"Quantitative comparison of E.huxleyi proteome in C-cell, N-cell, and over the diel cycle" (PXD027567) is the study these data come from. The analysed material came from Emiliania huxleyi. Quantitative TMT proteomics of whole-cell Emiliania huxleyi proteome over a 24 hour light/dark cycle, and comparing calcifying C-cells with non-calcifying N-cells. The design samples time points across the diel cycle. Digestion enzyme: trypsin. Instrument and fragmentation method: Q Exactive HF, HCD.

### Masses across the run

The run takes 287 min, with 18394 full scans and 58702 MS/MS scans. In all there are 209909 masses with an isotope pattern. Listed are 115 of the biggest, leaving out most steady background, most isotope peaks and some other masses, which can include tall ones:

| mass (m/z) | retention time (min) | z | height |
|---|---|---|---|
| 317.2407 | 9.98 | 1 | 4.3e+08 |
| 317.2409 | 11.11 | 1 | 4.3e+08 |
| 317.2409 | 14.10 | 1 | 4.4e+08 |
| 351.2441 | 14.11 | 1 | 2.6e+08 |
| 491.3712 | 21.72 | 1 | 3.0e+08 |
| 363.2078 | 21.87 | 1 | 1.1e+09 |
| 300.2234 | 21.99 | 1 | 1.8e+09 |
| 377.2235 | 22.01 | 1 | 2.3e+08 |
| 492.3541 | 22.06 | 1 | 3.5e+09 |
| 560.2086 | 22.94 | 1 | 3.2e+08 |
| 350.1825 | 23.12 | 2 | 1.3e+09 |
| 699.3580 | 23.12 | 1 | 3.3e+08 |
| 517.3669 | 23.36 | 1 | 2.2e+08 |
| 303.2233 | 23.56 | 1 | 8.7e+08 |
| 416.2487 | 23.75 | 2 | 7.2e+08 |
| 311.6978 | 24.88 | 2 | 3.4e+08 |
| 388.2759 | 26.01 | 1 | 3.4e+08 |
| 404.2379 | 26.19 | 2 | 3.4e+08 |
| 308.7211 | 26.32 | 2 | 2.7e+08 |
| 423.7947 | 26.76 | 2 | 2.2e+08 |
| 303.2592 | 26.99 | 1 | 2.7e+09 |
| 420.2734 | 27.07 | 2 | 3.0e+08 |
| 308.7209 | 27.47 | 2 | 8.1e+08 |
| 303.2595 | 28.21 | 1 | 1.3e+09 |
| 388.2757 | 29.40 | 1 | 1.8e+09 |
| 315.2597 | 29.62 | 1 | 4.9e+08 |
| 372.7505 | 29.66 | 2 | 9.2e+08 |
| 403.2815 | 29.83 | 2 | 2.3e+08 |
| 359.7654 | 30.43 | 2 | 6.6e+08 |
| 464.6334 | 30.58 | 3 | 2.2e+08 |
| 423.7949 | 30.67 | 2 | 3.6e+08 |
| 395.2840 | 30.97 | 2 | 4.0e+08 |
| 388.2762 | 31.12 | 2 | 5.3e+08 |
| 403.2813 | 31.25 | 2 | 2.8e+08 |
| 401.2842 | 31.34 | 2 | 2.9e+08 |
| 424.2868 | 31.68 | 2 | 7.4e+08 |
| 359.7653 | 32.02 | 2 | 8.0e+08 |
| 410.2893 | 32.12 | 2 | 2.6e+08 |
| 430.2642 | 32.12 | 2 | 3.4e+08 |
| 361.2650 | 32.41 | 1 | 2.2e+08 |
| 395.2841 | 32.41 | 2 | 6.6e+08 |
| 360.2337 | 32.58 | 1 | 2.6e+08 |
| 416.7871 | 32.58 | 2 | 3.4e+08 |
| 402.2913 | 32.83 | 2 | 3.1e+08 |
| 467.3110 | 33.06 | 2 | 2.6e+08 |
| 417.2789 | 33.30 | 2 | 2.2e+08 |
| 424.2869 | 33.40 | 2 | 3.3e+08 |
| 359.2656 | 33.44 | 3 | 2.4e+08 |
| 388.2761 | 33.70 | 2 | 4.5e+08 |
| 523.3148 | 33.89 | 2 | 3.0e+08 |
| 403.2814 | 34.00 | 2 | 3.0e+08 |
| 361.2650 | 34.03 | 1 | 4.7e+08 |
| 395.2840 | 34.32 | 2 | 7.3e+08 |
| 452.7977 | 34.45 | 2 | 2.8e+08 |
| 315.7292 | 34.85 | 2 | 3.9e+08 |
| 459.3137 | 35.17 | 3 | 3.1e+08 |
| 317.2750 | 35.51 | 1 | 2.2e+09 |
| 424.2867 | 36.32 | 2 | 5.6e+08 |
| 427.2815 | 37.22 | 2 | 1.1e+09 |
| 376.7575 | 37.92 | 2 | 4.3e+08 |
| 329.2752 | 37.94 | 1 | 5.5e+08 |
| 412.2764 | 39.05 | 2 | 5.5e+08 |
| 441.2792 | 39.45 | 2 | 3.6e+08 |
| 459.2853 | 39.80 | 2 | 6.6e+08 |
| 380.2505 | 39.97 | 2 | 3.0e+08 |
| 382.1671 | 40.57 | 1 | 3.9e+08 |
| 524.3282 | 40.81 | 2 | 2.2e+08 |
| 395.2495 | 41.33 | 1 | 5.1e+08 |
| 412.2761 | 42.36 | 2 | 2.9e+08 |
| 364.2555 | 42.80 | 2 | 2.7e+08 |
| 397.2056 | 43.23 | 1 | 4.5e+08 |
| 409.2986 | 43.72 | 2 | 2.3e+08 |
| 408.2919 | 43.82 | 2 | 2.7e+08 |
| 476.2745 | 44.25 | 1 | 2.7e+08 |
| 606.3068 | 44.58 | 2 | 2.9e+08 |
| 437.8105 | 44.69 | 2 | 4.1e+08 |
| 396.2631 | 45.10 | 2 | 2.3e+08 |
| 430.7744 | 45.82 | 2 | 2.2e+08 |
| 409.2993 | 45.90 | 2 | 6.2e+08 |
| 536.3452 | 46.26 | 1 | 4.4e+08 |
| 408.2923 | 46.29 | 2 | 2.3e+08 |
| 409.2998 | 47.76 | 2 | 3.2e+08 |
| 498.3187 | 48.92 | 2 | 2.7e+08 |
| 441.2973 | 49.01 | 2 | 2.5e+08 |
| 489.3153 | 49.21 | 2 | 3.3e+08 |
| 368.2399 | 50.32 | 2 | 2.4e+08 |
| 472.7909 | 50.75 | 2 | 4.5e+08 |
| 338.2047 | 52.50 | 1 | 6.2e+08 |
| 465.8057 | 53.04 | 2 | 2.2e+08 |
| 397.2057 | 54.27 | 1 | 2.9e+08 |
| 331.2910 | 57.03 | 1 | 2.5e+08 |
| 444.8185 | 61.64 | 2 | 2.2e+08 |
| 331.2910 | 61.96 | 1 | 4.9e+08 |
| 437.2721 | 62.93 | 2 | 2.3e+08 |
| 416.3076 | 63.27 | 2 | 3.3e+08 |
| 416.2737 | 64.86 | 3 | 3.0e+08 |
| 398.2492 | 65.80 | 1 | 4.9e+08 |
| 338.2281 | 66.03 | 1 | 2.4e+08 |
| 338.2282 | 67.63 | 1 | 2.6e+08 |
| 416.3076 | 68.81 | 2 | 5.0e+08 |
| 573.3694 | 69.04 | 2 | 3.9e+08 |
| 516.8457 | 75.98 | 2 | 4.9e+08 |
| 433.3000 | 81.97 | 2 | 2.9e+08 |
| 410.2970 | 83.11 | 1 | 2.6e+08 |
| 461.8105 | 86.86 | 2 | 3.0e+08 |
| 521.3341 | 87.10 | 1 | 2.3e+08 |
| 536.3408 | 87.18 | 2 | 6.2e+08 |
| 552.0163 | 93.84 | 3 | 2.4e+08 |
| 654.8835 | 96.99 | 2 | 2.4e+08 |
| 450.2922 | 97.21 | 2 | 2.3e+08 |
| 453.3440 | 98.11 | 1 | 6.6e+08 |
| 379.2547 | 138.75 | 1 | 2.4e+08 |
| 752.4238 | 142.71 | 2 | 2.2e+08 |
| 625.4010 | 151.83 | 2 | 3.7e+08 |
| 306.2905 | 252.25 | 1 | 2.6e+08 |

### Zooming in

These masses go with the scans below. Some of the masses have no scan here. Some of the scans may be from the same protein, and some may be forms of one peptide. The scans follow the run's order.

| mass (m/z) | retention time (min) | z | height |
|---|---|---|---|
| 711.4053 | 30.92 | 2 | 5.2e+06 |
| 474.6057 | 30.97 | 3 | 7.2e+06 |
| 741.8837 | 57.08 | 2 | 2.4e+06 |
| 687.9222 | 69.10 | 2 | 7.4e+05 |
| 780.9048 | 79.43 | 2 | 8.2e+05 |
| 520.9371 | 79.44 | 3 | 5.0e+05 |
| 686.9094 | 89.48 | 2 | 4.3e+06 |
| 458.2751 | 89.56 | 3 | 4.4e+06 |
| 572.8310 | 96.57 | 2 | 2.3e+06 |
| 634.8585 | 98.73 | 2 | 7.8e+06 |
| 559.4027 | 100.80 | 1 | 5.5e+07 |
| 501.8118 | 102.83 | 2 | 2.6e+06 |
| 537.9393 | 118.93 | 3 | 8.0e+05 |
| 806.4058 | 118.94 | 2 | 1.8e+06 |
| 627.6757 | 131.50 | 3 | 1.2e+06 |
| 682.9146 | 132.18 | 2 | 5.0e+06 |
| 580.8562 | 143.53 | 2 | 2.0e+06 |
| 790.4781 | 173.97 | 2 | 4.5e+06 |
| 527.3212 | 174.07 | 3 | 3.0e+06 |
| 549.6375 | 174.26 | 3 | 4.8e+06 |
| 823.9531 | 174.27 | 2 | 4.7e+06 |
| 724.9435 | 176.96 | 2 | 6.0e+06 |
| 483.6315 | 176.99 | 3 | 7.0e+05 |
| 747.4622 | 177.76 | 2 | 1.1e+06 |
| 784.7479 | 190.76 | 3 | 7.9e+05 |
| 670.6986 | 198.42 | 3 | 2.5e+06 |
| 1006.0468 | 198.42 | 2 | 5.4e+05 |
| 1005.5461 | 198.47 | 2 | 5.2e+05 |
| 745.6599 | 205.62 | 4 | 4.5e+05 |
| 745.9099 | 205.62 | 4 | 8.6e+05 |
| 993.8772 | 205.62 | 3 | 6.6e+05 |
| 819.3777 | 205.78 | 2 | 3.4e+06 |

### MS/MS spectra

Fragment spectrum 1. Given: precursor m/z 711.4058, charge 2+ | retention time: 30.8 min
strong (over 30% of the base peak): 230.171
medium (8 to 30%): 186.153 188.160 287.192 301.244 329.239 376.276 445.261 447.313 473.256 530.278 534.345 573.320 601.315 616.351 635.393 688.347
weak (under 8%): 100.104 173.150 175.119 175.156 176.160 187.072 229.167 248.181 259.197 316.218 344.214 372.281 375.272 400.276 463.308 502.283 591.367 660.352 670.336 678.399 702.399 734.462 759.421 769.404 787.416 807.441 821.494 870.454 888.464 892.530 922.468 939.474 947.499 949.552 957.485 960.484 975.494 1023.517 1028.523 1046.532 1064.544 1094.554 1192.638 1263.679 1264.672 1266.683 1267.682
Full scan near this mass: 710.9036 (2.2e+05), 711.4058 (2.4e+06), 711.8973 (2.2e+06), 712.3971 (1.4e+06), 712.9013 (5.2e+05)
Labelled peaks: {"internal GE": 187.07, "cleaved tag": 230.17, "a1": 259.20, "b1": 287.19, "a2": 316.22, "b2": 344.21, "y1": 376.28, "a3": 445.26, "y2": 447.31, "b3": 473.26, "a4": 502.28, "b4": 530.28, "y3": 534.35, "a5": 573.32, "b5": 601.32, "y4": 635.39, "a6": 660.35, "b6-H2O": 670.34, "b6": 688.35, "precursor-H2O++": 702.40, "y5": 734.46, "a7": 759.42, "b7-H2O": 769.40, "b7": 787.42, "y6": 821.49, "b8-H2O": 870.45, "b8": 888.46, "y7": 892.53, "a9": 947.50, "y8": 949.55, "b9-H2O": 957.49, "b9": 975.49, "b10-H2O": 1028.52, "b10": 1046.53}
ID: [TMT6plex]-GGEGASVTSAK[TMT6plex]
Confidence: 99%
Other candidates: none
Likely co-fragmented peptide: [TMT6plex]-VATDESGASK[TMT6plex], 2+, precursor 711.90. Ions: b2 400.28, y2 463.31, y4 591.37, b4 616.35, y5 678.40, y6 807.44, y7 922.47, b8 960.48, y8 1023.52, y9 1094.55

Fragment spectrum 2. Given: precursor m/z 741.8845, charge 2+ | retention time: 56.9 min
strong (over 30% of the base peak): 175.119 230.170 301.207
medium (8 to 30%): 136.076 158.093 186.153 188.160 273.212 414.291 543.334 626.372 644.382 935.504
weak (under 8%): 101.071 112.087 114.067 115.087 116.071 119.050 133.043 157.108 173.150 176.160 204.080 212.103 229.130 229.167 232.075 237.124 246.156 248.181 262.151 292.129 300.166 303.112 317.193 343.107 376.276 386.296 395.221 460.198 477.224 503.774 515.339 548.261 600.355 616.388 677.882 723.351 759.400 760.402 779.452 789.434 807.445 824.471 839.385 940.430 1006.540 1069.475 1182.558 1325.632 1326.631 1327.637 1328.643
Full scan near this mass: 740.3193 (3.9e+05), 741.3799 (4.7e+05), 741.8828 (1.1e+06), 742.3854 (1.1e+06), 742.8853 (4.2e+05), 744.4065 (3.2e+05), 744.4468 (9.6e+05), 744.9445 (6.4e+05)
Labelled peaks: {"imm Q": 101.07, "imm R-NH3": 112.09, "imm C(cam)": 133.04, "imm Y": 136.08, "y1-H2O": 157.11, "y1-NH3": 158.09, "y1": 175.12, "internal AC[Carbamidomethyl]-CO": 204.08, "y2-NH3": 229.13, "cleaved tag": 230.17, "internal AC[Carbamidomethyl]": 232.08, "y2": 246.16, "a1": 273.21, "internal YQ": 292.13, "y3-NH3": 300.17, "b1": 301.21, "internal AC[Carbamidomethyl]A": 303.11, "y3": 317.19, "a2": 386.30, "b2": 414.29, "y4-NH3": 460.20, "y4": 477.22, "a3": 515.34, "b3": 543.33, "y5": 548.26, "a4": 616.39, "b4-H2O": 626.37, "b4": 644.38, "a5": 779.45, "b5-H2O": 789.43, "b5": 807.45, "y7": 839.39, "b6": 935.50, "y8": 940.43, "b7": 1006.54, "y9": 1069.48, "y10": 1182.56}
ID: [TMT6plex]-ALETYQAC[Carbamidomethyl]AAR
Confidence: 99%
Other candidates: none

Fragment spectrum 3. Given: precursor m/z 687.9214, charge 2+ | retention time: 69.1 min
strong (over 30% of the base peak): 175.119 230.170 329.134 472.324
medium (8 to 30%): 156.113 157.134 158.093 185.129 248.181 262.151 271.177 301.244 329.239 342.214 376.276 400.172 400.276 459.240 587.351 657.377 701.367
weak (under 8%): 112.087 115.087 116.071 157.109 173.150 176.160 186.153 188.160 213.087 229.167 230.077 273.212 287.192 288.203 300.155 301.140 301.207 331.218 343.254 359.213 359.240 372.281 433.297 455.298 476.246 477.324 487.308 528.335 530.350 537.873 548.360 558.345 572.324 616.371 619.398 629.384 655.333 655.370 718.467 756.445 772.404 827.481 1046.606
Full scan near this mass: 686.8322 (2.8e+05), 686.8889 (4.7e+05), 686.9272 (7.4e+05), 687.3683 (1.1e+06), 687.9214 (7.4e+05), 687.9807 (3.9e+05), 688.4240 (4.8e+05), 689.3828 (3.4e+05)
Labelled peaks: {"cleaved tag": 230.17, "a1": 301.24, "b1": 329.24, "a2": 372.28, "y1": 376.28, "b2": 400.28, "y2": 477.32, "b3": 528.34, "y3-H2O": 530.35, "y3": 548.36, "y4": 619.40, "a4": 629.38, "b4": 657.38, "y5": 718.47, "b5": 756.45, "b6": 827.48, "y8": 1046.61}
ID: [TMT6plex]-VAQEVAATK[TMT6plex]
Confidence: 99%
Other candidates: none

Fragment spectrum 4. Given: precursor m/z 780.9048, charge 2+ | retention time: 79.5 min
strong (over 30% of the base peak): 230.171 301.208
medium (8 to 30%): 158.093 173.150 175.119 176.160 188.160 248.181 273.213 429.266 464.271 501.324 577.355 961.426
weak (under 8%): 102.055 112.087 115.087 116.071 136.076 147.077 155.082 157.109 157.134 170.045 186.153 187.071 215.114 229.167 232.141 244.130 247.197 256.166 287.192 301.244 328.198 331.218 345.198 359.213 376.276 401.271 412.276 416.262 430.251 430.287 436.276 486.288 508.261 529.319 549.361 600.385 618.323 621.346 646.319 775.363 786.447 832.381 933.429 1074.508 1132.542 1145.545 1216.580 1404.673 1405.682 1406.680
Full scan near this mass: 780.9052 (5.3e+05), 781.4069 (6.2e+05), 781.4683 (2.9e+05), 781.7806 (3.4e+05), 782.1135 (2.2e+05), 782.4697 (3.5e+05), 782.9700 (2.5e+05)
Labelled peaks: {"imm E": 102.06, "imm R-NH3": 112.09, "y1-H2O": 157.11, "y1-NH3": 158.09, "y1": 175.12, "y2-NH3": 215.11, "cleaved tag": 230.17, "y2": 232.14, "internal LAA": 256.17, "a1": 273.21, "b1": 301.21, "y3-NH3": 328.20, "a2": 401.27, "y4": 416.26, "b2": 429.27, "b3": 486.29, "y6": 600.39, "a4": 618.32, "b4": 646.32, "b5": 775.36, "y8": 786.45, "b6": 832.38, "a7": 933.43, "b7": 961.43, "b8": 1074.51, "y11": 1132.54, "b9": 1145.55, "b10": 1216.58}
ID: [TMT6plex]-AQGC[Carbamidomethyl]EGELAAIGR
Confidence: 99%
Other candidates: none

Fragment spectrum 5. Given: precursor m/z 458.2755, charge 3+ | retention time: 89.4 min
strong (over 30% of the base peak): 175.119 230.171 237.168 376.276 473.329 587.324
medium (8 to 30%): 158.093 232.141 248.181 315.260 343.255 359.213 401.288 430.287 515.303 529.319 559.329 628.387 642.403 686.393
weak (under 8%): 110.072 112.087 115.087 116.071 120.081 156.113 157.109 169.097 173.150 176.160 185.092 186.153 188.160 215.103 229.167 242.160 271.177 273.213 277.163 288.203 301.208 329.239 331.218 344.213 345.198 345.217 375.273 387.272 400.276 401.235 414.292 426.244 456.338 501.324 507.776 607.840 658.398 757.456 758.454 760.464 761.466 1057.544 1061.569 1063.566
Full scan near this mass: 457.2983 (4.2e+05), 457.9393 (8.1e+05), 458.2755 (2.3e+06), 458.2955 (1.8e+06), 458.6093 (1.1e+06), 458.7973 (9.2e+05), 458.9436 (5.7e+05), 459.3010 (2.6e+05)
Labelled peaks: {"cleaved tag": 230.17, "y2++": 237.17, "a1": 331.22, "y4++": 344.21, "b1": 359.21, "y1": 376.28, "a2": 430.29, "y2": 473.33, "a3": 559.33, "b3": 587.32, "a4": 658.40, "b4": 686.39}
ID: [TMT6plex]-EVEVVDPK[TMT6plex]
Confidence: 60%
Other candidates: none

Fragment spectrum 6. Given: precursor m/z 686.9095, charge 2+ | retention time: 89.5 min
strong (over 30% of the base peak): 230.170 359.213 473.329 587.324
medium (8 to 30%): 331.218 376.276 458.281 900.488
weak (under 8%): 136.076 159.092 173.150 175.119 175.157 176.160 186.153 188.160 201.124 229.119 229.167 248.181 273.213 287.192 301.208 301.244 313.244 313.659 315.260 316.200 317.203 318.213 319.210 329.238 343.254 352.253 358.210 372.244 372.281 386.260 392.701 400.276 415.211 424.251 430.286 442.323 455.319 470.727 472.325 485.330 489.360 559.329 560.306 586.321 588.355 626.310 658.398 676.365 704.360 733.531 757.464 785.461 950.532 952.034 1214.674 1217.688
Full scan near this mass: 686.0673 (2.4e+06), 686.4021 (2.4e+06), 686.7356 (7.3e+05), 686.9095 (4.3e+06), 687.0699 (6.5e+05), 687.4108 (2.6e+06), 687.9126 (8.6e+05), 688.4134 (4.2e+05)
Labelled peaks: {"internal VE-CO": 201.12, "internal VE": 229.12, "cleaved tag": 230.17, "a1": 331.22, "b1": 359.21, "y1": 376.28, "a2": 430.29, "y2-H2O": 455.32, "b2": 458.28, "y2": 473.33, "a3": 559.33, "b3": 587.32, "y3": 588.36, "a5": 757.46, "b5": 785.46, "b6": 900.49}
ID: [TMT6plex]-EVEVVDPK[TMT6plex]
Confidence: 75%
Other candidates: none

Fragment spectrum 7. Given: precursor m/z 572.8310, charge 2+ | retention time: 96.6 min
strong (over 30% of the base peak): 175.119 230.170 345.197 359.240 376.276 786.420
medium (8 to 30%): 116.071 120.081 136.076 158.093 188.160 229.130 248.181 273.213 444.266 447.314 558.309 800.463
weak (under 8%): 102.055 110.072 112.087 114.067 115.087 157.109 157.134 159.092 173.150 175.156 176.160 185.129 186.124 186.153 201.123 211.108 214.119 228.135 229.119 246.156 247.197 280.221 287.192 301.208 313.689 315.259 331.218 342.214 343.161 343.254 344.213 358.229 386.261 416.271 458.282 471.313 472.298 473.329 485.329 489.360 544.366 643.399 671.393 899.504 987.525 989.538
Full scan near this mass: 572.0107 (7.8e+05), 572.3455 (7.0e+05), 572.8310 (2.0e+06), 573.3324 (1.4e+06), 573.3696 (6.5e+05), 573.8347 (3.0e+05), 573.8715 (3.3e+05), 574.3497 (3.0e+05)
Labelled peaks: {"imm R-NH3": 112.09, "y1-H2O": 157.11, "internal IA-CO": 157.13, "y1-NH3": 158.09, "y1": 175.12, "internal IA": 185.13, "internal VN-CO": 186.12, "internal LD-CO": 201.12, "internal VN": 214.12, "internal NL": 228.14, "internal LD": 229.12, "y2-NH3": 229.13, "cleaved tag": 230.17, "y2": 246.16, "y3-NH3": 342.21, "internal NLD": 343.16, "b1": 345.20, "y3": 359.24, "a2": 416.27, "b2": 444.27, "b3": 558.31, "a4": 643.40, "b4": 671.39, "b5": 786.42, "y7": 800.46, "b6": 899.50}
ID: [TMT6plex]-DVNLDIAR
Confidence: 99%
Other candidates: none

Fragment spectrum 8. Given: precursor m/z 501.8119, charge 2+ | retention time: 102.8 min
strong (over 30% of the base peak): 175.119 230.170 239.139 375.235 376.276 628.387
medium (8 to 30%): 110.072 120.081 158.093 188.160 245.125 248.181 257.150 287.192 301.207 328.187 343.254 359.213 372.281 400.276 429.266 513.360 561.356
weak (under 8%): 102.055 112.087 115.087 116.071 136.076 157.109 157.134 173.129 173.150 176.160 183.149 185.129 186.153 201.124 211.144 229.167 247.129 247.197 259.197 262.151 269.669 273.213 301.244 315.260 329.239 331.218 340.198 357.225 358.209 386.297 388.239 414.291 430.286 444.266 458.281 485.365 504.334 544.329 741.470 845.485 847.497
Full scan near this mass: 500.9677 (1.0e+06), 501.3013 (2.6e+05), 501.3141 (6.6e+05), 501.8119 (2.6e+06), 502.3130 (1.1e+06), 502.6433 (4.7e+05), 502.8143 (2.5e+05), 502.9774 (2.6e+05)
Labelled peaks: {"imm R-NH3": 112.09, "y1-H2O": 157.11, "y1-NH3": 158.09, "y1": 175.12, "cleaved tag": 230.17, "y2-NH3": 245.13, "a1": 259.20, "y2": 262.15, "b1": 287.19, "y3-H2O": 357.23, "y3-NH3": 358.21, "a2": 372.28, "y3": 375.24, "b2": 400.28, "a3": 485.37, "b3": 513.36, "b4": 628.39, "b5": 741.47}
ID: [TMT6plex]-GLIDLSR
Confidence: 85%
Other candidates: none

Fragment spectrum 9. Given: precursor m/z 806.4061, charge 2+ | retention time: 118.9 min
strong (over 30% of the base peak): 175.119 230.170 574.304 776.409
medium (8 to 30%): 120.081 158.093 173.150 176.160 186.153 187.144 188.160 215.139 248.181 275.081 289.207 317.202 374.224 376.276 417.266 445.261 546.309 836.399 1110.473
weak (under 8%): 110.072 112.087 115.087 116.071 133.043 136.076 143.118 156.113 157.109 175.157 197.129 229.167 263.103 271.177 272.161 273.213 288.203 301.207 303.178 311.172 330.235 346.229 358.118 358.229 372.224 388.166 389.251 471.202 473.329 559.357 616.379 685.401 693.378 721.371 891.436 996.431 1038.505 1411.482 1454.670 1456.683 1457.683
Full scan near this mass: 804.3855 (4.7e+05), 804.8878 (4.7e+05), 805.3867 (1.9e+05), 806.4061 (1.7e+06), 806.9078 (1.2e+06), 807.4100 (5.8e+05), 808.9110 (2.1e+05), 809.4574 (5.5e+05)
Labelled peaks: {"imm R-NH3": 112.09, "imm F": 120.08, "imm C(cam)": 133.04, "y1-H2O": 157.11, "y1-NH3": 158.09, "y1": 175.12, "internal LT-CO": 187.14, "internal LT-H2O": 197.13, "internal LT": 215.14, "cleaved tag": 230.17, "internal FD": 263.10, "y2-NH3": 271.18, "internal GLT": 272.16, "internal C[Carbamidomethyl]GG": 275.08, "y2": 288.20, "a1": 289.21, "b1": 317.20, "a2": 346.23, "y3-NH3": 372.22, "b2": 374.22, "internal C[Carbamidomethyl]GGL": 388.17, "y3": 389.25, "a3": 417.27, "b3": 445.26, "a4": 546.31, "y5": 559.36, "b4": 574.30, "y6": 616.38, "a5": 693.38, "b5": 721.37, "y7": 776.41, "b6": 836.40, "y8": 891.44, "b7": 996.43, "y9": 1038.51, "b9": 1110.47}
ID: [TMT6plex]-SGAEFDC[Carbamidomethyl]GGLTIR
Confidence: 99%
Other candidates: none

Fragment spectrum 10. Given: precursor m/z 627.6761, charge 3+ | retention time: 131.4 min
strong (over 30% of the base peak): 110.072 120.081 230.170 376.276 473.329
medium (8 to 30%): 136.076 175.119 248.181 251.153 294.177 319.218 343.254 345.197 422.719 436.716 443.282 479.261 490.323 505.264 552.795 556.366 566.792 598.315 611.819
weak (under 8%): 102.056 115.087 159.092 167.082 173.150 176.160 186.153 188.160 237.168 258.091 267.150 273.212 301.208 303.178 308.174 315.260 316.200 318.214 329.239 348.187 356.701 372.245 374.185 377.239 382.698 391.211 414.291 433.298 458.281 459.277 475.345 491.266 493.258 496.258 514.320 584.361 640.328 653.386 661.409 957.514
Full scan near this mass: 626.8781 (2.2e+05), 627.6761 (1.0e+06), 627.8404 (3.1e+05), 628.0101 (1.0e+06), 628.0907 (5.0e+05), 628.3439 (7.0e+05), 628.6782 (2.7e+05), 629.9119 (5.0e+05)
Labelled peaks: {"imm E": 102.06, "imm F": 120.08, "cleaved tag": 230.17, "y2++": 237.17, "b2++": 251.15, "b3++": 308.17, "b1": 345.20, "b4-NH3++": 348.19, "b4++": 356.70, "y1": 376.28, "b5++": 436.72, "y2": 473.33, "b6++": 493.26, "b7++": 566.79, "y3-H2O": 584.36, "b3-NH3": 598.32, "b8++": 640.33}
ID: [TMT6plex]-DRNPC[Carbamidomethyl]LFFEPK[TMT6plex]
Confidence: 99%
Other candidates: none

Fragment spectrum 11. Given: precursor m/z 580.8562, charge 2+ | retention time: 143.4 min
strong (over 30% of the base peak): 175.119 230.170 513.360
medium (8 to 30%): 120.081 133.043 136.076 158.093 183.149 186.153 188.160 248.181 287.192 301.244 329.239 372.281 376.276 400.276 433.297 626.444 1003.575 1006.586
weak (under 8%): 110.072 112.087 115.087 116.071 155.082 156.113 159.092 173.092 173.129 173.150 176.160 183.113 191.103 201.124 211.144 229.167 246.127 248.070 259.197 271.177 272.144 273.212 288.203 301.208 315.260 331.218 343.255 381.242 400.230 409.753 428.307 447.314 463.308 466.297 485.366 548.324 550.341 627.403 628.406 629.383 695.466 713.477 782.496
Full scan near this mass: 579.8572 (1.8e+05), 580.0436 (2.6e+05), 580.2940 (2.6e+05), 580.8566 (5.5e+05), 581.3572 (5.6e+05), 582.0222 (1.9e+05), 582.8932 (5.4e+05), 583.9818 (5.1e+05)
Labelled peaks: {"imm R-NH3": 112.09, "imm C(cam)": 133.04, "y1-NH3": 158.09, "y1": 175.12, "cleaved tag": 230.17, "a1": 259.20, "y2-NH3": 271.18, "b1": 287.19, "y2": 288.20, "a2": 372.28, "b2": 400.28, "a3": 485.37, "b3": 513.36, "b4": 626.44, "b5-H2O": 695.47, "b5": 713.48}
ID: [TMT6plex]-GLLLSC[Carbamidomethyl]IR
Confidence: 99%
Other candidates: none

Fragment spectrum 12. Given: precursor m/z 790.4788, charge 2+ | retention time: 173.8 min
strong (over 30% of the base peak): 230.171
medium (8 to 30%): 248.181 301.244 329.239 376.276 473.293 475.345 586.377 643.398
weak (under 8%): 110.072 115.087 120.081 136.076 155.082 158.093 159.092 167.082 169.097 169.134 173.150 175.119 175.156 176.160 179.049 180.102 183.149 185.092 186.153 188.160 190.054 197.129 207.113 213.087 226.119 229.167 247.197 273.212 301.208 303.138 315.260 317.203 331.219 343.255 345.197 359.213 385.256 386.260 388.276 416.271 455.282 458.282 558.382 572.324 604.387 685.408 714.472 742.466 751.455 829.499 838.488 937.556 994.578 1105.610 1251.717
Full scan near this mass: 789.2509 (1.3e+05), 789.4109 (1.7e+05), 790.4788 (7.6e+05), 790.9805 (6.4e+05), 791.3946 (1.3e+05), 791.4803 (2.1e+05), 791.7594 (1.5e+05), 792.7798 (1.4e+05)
Labelled peaks: {"imm F": 120.08, "cleaved tag": 230.17, "a1": 301.24, "b1": 329.24, "y1": 376.28, "a2": 388.28, "b2": 416.27, "b3-H2O": 455.28, "b3": 473.29, "y2": 475.35, "a4": 558.38, "b4": 586.38, "y3": 604.39, "b5": 643.40, "a6": 714.47, "b6": 742.47, "y4": 751.46, "b7": 829.50, "y5": 838.49, "y6": 937.56, "y7": 994.58, "b9": 1105.61, "y10": 1251.72}
ID: [TMT6plex]-VSGLGVSFEVK[TMT6plex]
Confidence: 99%
Other candidates: none

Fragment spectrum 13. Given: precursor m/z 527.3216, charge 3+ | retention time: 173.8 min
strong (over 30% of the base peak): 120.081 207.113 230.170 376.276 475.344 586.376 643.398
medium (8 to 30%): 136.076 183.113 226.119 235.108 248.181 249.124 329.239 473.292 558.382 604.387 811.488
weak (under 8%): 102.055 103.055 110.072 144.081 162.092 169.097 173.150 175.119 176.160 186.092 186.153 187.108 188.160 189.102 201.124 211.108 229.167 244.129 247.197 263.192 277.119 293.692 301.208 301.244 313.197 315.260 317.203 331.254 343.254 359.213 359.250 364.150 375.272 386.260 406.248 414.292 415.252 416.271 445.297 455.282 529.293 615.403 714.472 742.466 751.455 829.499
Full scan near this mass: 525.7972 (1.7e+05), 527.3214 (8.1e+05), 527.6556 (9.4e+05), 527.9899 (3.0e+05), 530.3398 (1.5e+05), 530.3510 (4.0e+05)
Same neutral mass as scan 12, in a different charge state and at about the same time. Recurring here: scan 12's b4, b5, b6, b7, y1, y2, y3 and y4.
Labelled peaks: {"imm E": 102.06, "imm F": 120.08, "internal VS-H2O": 169.10, "internal VS": 187.11, "internal SF-CO": 207.11, "internal GVS-H2O": 226.12, "cleaved tag": 230.17, "internal SF": 235.11, "internal GVS": 244.13, "internal FE-CO": 249.12, "internal FE": 277.12, "y3-H2O++": 293.69, "a1": 301.24, "b1": 329.24, "y1-NH3": 359.25, "internal SFE": 364.15, "y1": 376.28, "b2": 416.27, "a3": 445.30, "b3-H2O": 455.28, "b3": 473.29, "y2": 475.34, "a4": 558.38, "b4": 586.38, "y3": 604.39, "a5": 615.40, "b5": 643.40, "a6": 714.47, "b6": 742.47, "y4": 751.46, "b7-H2O": 811.49, "b7": 829.50}
ID: [TMT6plex]-VSGLGVSFEVK[TMT6plex]
Confidence: 99%
Other candidates: none

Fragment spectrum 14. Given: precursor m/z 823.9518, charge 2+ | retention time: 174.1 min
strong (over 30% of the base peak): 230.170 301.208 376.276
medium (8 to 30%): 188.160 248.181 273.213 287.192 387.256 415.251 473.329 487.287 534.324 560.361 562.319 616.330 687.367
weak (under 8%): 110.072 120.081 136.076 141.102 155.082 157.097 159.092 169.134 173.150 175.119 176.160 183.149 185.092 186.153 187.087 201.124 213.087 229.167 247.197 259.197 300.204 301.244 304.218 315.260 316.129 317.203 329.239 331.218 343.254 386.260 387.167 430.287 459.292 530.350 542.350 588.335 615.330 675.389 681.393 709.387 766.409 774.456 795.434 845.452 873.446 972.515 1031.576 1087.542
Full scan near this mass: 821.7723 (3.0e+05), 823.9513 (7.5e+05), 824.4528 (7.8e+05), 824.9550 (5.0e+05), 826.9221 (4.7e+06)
Labelled peaks: {"internal SP-CO": 157.10, "imm W": 159.09, "internal SP": 185.09, "cleaved tag": 230.17, "a1": 273.21, "b1": 301.21, "internal WE": 316.13, "y1": 376.28, "internal WEA": 387.17, "a2": 459.29, "y2": 473.33, "b2": 487.29, "y3-H2O": 542.35, "y3": 560.36, "a3": 588.34, "b3": 616.33, "y4": 675.39, "b4": 687.37, "y5": 774.46, "a5": 845.45, "b5": 873.45, "b6": 972.52, "y7": 1031.58, "b7": 1087.54}
ID: [TMT6plex]-AWEAWVDSPK[TMT6plex]
Confidence: 99%
Other candidates: none

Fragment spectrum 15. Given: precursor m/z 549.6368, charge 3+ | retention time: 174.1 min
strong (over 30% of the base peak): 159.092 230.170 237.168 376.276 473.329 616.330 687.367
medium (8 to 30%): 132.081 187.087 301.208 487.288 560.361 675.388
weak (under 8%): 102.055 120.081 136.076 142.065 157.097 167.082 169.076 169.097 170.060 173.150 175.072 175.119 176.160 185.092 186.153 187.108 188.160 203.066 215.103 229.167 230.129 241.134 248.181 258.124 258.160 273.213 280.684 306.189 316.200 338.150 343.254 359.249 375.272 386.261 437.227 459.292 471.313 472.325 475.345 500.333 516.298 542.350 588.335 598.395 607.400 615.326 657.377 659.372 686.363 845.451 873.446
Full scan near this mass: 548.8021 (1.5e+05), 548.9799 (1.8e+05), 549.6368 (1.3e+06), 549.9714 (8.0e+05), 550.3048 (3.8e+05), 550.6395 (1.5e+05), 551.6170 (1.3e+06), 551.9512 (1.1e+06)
The same neutral mass as scan 14, in a different charge state and at about the same time. The peaks in common include that scan's b2, b3, b4, b5, y1, y2, y3 and y4.
Labelled peaks: {"imm E": 102.06, "internal SP-CO": 157.10, "imm W": 159.09, "internal SP-H2O": 167.08, "internal DS-CO": 175.07, "internal SP": 185.09, "internal VD-CO": 187.11, "internal DS": 203.07, "internal VD": 215.10, "internal AW-CO": 230.13, "cleaved tag": 230.17, "y2++": 237.17, "internal AW": 258.12, "a1": 273.21, "y3++": 280.68, "b1": 301.21, "y1-NH3": 359.25, "y1": 376.28, "a2": 459.29, "y2": 473.33, "b2": 487.29, "y3-H2O": 542.35, "y3": 560.36, "a3": 588.34, "b3": 616.33, "y4-H2O": 657.38, "a4": 659.37, "y4": 675.39, "b4": 687.37, "a5": 845.45, "b5": 873.45}
ID: [TMT6plex]-AWEAWVDSPK[TMT6plex]
Confidence: 99%
Other candidates: none

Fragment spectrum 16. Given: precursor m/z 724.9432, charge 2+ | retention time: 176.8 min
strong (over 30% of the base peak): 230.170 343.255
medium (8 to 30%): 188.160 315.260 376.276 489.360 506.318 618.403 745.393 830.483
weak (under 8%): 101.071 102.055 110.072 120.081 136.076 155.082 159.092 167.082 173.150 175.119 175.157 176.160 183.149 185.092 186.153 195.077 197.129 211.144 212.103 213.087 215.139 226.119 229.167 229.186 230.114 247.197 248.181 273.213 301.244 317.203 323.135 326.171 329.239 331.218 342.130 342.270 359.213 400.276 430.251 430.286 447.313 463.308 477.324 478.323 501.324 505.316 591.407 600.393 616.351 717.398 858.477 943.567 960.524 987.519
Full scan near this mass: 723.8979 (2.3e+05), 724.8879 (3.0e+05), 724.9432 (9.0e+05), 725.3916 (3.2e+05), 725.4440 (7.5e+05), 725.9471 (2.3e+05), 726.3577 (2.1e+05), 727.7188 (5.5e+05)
Labelled peaks: {"imm E": 102.06, "imm Y": 136.08, "cleaved tag": 230.17, "a1": 315.26, "internal LPD": 326.17, "internal PDE": 342.13, "b1": 343.26, "y1": 376.28, "a2": 478.32, "y2": 489.36, "b2": 506.32, "a3": 591.41, "y3-H2O": 600.39, "y3": 618.40, "y5": 830.48, "y6": 943.57, "b6": 960.52}
ID: [TMT6plex]-LYLPDELK[TMT6plex]
Confidence: 99%
Other candidates: none

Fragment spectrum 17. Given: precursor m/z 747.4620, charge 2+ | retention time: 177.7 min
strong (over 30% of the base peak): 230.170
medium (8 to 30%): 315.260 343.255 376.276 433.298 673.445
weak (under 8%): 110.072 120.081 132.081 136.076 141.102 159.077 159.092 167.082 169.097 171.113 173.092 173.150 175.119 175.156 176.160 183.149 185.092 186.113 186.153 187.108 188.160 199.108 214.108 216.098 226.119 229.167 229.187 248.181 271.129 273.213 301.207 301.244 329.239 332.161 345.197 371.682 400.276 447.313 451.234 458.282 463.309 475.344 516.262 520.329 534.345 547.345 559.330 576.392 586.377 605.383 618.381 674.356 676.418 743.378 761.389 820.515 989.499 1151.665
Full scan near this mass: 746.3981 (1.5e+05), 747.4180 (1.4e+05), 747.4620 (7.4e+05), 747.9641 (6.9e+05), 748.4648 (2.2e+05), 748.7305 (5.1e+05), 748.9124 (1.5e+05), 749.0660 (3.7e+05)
Labelled peaks: {"imm F": 120.08, "imm Y": 136.08, "cleaved tag": 230.17, "a1": 315.26, "internal PAY": 332.16, "b1": 343.26, "y1": 376.28, "y2": 475.34, "y3": 576.39, "y4": 673.45, "y5": 820.52, "y8": 1151.67}
ID: [TMT6plex]-IPAYFPTVK[TMT6plex]
Confidence: 99%
Other candidates: none

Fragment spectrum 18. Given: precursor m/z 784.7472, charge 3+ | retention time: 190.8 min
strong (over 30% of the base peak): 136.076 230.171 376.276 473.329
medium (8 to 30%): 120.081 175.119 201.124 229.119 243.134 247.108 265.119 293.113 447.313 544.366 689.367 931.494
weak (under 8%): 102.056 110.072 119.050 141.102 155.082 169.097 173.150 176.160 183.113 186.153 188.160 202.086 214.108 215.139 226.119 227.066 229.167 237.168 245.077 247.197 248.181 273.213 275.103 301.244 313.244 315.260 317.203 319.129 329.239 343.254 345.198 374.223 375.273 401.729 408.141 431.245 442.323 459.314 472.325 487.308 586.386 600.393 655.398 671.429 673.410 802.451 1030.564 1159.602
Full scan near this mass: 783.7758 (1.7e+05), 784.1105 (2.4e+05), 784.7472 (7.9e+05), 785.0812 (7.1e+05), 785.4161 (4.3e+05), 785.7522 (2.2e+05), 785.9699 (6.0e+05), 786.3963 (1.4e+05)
Labelled peaks: {"imm E": 102.06, "imm Y": 136.08, "internal AP-CO": 141.10, "internal AP": 169.10, "internal IS-H2O": 183.11, "internal IS": 201.12, "internal IE-CO": 215.14, "internal ED-H2O": 227.07, "internal DI": 229.12, "cleaved tag": 230.17, "y2++": 237.17, "internal IE": 243.13, "internal ED": 245.08, "internal EY-CO": 265.12, "internal EY-H2O": 275.10, "internal EY": 293.11, "b1": 317.20, "b2": 374.22, "y1": 376.28, "internal YED": 408.14, "a3": 459.31, "y2": 473.33, "b3": 487.31, "y3": 544.37, "y4-H2O": 655.40, "y4": 673.41, "b5": 689.37, "b6": 802.45, "b7": 931.49, "b8": 1030.56, "b9": 1159.60}
ID: [TMT6plex]-SGISDIEVEYEDLEAPK[TMT6plex]
Confidence: 99%
Other candidates: none

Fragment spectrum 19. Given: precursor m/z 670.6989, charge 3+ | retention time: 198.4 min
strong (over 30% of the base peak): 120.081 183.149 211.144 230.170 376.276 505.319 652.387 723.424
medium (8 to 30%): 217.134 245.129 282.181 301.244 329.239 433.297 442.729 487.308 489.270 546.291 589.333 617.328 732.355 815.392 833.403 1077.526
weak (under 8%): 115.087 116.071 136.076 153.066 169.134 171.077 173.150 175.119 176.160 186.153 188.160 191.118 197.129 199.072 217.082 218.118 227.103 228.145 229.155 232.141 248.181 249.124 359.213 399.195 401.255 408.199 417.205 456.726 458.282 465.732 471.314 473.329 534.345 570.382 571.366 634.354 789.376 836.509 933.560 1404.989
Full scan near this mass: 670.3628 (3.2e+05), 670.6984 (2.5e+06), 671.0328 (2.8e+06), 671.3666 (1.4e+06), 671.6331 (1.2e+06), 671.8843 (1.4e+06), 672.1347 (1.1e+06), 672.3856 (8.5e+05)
Labelled peaks: {"imm F": 120.08, "internal PL-CO": 183.15, "internal DT-H2O": 199.07, "internal PL": 211.14, "internal DT": 217.08, "internal PF-CO": 217.13, "cleaved tag": 230.17, "internal PF": 245.13, "internal PLA": 282.18, "a1": 301.24, "b1": 329.24, "y1": 376.28, "y6-H2O++": 458.28, "y2-H2O": 487.31, "b2": 489.27, "y2": 505.32, "b3": 546.29, "a4": 589.33, "b4": 617.33, "y3": 652.39, "y4": 723.42, "b5": 732.36, "b6-H2O": 815.39, "b6": 833.40, "y5": 836.51, "y6": 933.56, "b8": 1077.53}
ID: [TMT6plex]-VC[Carbamidomethyl]GADTPFPLAFEK[TMT6plex]
Confidence: 99%
Other candidates: none

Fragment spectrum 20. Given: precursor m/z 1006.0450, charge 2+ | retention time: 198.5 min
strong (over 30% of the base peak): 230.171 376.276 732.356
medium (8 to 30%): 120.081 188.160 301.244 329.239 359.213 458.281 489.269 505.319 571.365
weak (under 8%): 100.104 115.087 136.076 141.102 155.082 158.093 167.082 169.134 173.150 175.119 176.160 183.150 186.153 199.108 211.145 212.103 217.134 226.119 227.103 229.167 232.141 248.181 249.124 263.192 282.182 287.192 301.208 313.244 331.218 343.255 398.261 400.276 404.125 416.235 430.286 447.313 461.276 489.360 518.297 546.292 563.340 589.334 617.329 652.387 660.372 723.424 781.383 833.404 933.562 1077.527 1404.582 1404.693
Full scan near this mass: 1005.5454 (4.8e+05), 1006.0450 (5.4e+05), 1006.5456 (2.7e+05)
Labelled peaks: {"imm F": 120.08, "cleaved tag": 230.17, "internal PLA": 282.18, "a1": 301.24, "b1": 329.24, "y1": 376.28, "internal C[Carbamidomethyl]GAD": 404.13, "a2": 461.28, "b2": 489.27, "y2": 505.32, "a3": 518.30, "b3": 546.29, "a4": 589.33, "b4": 617.33, "y3": 652.39, "y4": 723.42, "b5": 732.36, "b6": 833.40, "y6": 933.56, "b8": 1077.53}
ID: [TMT6plex]-VC[Carbamidomethyl]GADTPFPLAFEK[TMT6plex] with an M+1 precursor
Confidence: 99%
Other candidates: none

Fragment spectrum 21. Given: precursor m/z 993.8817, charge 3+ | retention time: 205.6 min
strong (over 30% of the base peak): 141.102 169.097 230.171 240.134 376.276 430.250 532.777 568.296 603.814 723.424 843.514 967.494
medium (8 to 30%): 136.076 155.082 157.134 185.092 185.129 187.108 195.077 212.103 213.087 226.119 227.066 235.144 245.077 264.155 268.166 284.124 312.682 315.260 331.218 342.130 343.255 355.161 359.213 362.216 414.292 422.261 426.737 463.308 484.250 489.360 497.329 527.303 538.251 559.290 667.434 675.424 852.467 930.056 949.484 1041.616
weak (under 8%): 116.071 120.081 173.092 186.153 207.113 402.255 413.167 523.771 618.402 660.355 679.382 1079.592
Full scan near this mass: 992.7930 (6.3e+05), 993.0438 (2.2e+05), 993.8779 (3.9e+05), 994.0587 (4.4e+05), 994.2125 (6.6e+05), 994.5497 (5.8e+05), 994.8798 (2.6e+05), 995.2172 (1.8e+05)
Labelled peaks: {"imm Y": 136.08, "internal PAG": 226.12, "cleaved tag": 230.17, "internal PAA": 240.13, "internal DPA": 284.12, "a1": 331.22, "internal EDP": 342.13, "internal DPAA": 355.16, "b1": 359.21, "y1": 376.28, "a2": 402.26, "internal EDPA": 413.17, "y6++": 422.26, "b2": 430.25, "y2": 489.36, "b3": 527.30, "internal PPVED": 538.25, "y3": 618.40, "y4": 675.42, "b5": 723.42, "y6": 843.51, "b6": 852.47, "b7-H2O": 949.48, "b7": 967.49, "y8": 1041.62}
ID: [TMT6plex]-EAPPVEDPAALATAYVNPTPAGELK[TMT6plex]
Confidence: 90%
Other candidates: none

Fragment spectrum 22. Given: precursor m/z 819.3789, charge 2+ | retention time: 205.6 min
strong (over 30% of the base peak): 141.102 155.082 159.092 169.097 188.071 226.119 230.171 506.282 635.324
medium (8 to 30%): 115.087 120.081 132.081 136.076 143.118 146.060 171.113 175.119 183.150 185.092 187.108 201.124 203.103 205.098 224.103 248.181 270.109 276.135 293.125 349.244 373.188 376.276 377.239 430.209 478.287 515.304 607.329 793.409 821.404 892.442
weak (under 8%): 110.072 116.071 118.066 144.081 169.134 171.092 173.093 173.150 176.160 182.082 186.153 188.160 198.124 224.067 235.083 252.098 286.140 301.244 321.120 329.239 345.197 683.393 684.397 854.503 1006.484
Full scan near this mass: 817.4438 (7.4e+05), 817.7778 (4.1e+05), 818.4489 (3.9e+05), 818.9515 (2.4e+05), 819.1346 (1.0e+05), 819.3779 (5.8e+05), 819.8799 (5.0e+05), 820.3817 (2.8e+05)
Labelled peaks: {"imm F": 120.08, "imm W": 159.09, "y1": 205.10, "internal GPA": 226.12, "cleaved tag": 230.17, "internal DGP": 270.11, "y2": 276.14, "a1": 349.24, "y3": 373.19, "b1": 377.24, "y4": 430.21, "a2": 478.29, "b2": 506.28, "a3": 607.33, "b3": 635.32, "a4": 793.41, "b4": 821.40, "b5": 892.44, "b6": 1006.48}
ID: [TMT6plex]-FEEWANSDGPAW
Confidence: 99%
Other candidates: none

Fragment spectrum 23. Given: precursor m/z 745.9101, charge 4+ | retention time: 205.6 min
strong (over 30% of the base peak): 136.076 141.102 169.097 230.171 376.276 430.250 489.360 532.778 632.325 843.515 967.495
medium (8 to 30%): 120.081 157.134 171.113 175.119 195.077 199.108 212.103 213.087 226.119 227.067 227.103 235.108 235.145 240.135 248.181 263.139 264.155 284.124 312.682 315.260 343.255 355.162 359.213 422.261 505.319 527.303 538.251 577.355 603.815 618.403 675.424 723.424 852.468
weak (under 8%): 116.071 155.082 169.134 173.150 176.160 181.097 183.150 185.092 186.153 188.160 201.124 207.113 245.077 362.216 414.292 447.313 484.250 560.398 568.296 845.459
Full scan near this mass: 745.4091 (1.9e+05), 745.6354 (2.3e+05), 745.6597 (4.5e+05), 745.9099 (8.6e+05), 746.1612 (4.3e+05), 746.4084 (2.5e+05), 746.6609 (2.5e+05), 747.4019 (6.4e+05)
Labelled peaks: {"imm Y": 136.08, "internal PAG": 226.12, "cleaved tag": 230.17, "internal PAA": 240.14, "internal DPA": 284.12, "internal DPAA": 355.16, "b1": 359.21, "y1": 376.28, "y6++": 422.26, "b2": 430.25, "y2": 489.36, "b3": 527.30, "internal PPVED": 538.25, "y3": 618.40, "y4": 675.42, "b5": 723.42, "y6": 843.52, "b6": 852.47, "b7": 967.50}
ID: [TMT6plex]-EAPPVEDPAALATAYVNPTPAGELK[TMT6plex] with an M+1 precursor
Confidence: 90%
Other candidates: none

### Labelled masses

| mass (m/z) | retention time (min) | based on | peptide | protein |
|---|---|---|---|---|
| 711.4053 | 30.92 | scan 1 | [TMT6plex]-GGEGASVTSAK[TMT6plex] | Uncharacterized protein (R1G2E0) |
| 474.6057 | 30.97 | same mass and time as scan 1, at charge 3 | [TMT6plex]-GGEGASVTSAK[TMT6plex] | Uncharacterized protein (R1G2E0) |
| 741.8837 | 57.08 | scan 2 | [TMT6plex]-ALETYQAC[Carbamidomethyl]AAR | Cytochrome b-c1 complex subunit 6 (R1EE81) |
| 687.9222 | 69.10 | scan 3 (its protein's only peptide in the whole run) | [TMT6plex]-VAQEVAATK[TMT6plex] | Uncharacterized protein (R1DES9) (rests on one peptide) |
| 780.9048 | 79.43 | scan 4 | [TMT6plex]-AQGC[Carbamidomethyl]EGELAAIGR | valine--tRNA ligase (R1B932) |
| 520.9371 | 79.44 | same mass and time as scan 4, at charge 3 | [TMT6plex]-AQGC[Carbamidomethyl]EGELAAIGR | valine--tRNA ligase (R1B932) |
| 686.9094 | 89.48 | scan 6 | [TMT6plex]-EVEVVDPK[TMT6plex] (uncertain) | Cytochrome b-c1 complex subunit 6 (R1EE81), if the peptide is right |
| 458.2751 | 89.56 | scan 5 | [TMT6plex]-EVEVVDPK[TMT6plex] (uncertain) | Cytochrome b-c1 complex subunit 6 (R1EE81), if the peptide is right |
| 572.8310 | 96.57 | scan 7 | [TMT6plex]-DVNLDIAR | valine--tRNA ligase (R1B932) |
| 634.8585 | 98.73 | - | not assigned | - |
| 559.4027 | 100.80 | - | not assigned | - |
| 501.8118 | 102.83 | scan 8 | [TMT6plex]-GLIDLSR | valine--tRNA ligase (R1B932) |
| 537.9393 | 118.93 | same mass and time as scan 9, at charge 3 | [TMT6plex]-SGAEFDC[Carbamidomethyl]GGLTIR | 3-methyl-2-oxobutanoate dehydrogenase (2-methylpropanoyl-transferring) (R1D1X2) |
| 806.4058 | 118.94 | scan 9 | [TMT6plex]-SGAEFDC[Carbamidomethyl]GGLTIR | 3-methyl-2-oxobutanoate dehydrogenase (2-methylpropanoyl-transferring) (R1D1X2) |
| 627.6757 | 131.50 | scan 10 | [TMT6plex]-DRNPC[Carbamidomethyl]LFFEPK[TMT6plex] | 3-methyl-2-oxobutanoate dehydrogenase (2-methylpropanoyl-transferring) (R1D1X2) |
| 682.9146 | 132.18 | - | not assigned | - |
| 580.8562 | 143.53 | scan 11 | [TMT6plex]-GLLLSC[Carbamidomethyl]IR | 3-methyl-2-oxobutanoate dehydrogenase (2-methylpropanoyl-transferring) (R1D1X2) |
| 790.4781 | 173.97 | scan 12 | [TMT6plex]-VSGLGVSFEVK[TMT6plex] | Uncharacterized protein (R1G2E0) |
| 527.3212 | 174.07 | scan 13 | [TMT6plex]-VSGLGVSFEVK[TMT6plex] | Uncharacterized protein (R1G2E0) |
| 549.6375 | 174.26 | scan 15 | [TMT6plex]-AWEAWVDSPK[TMT6plex] | Uncharacterized protein (R1G2E0) |
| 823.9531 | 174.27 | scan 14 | [TMT6plex]-AWEAWVDSPK[TMT6plex] | Uncharacterized protein (R1G2E0) |
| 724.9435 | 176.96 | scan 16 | [TMT6plex]-LYLPDELK[TMT6plex] | 3-methyl-2-oxobutanoate dehydrogenase (2-methylpropanoyl-transferring) (R1D1X2) |
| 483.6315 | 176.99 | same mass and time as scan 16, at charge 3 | [TMT6plex]-LYLPDELK[TMT6plex] | 3-methyl-2-oxobutanoate dehydrogenase (2-methylpropanoyl-transferring) (R1D1X2) |
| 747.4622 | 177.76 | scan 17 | [TMT6plex]-IPAYFPTVK[TMT6plex] | valine--tRNA ligase (R1B932) |
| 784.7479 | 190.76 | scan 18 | [TMT6plex]-SGISDIEVEYEDLEAPK[TMT6plex] | valine--tRNA ligase (R1B932) |
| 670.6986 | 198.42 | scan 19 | [TMT6plex]-VC[Carbamidomethyl]GADTPFPLAFEK[TMT6plex] | 3-methyl-2-oxobutanoate dehydrogenase (2-methylpropanoyl-transferring) (R1D1X2) |
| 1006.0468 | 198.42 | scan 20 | [TMT6plex]-VC[Carbamidomethyl]GADTPFPLAFEK[TMT6plex] with an M+1 precursor | 3-methyl-2-oxobutanoate dehydrogenase (2-methylpropanoyl-transferring) (R1D1X2) |
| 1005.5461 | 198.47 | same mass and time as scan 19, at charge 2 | [TMT6plex]-VC[Carbamidomethyl]GADTPFPLAFEK[TMT6plex] | 3-methyl-2-oxobutanoate dehydrogenase (2-methylpropanoyl-transferring) (R1D1X2) |
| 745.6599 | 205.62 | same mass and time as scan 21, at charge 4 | [TMT6plex]-EAPPVEDPAALATAYVNPTPAGELK[TMT6plex] | valine--tRNA ligase (R1B932) |
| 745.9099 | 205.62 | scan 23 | [TMT6plex]-EAPPVEDPAALATAYVNPTPAGELK[TMT6plex] with an M+1 precursor | valine--tRNA ligase (R1B932) |
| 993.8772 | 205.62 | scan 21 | [TMT6plex]-EAPPVEDPAALATAYVNPTPAGELK[TMT6plex] | valine--tRNA ligase (R1B932) |
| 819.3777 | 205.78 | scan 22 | [TMT6plex]-FEEWANSDGPAW | Uncharacterized protein (R1G2E0) |

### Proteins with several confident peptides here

- Scans 1, 12, 13, 14, 15 and 22: 4 peptides of Uncharacterized protein (EMIHUDRAFT_423002, R1G2E0). These scans cover residues 57-78 and 101-122 of its 122 residues.
- Scans 4, 7, 8, 17, 18, 21 and 23: 6 peptides of valine--tRNA ligase (EMIHUDRAFT_107175, R1B932). These scans cover residues 54-78, 266-282, 515-523, 639-646, 882-888 and 932-944 of its 953 residues.
- Scans 9, 10, 11, 16, 19 and 20: 5 peptides of 3-methyl-2-oxobutanoate dehydrogenase (2-methylpropanoyl-transferring) (EMIHUDRAFT_449867, R1D1X2). These scans cover residues 145-157, 197-215 and 333-354 of its 365 residues.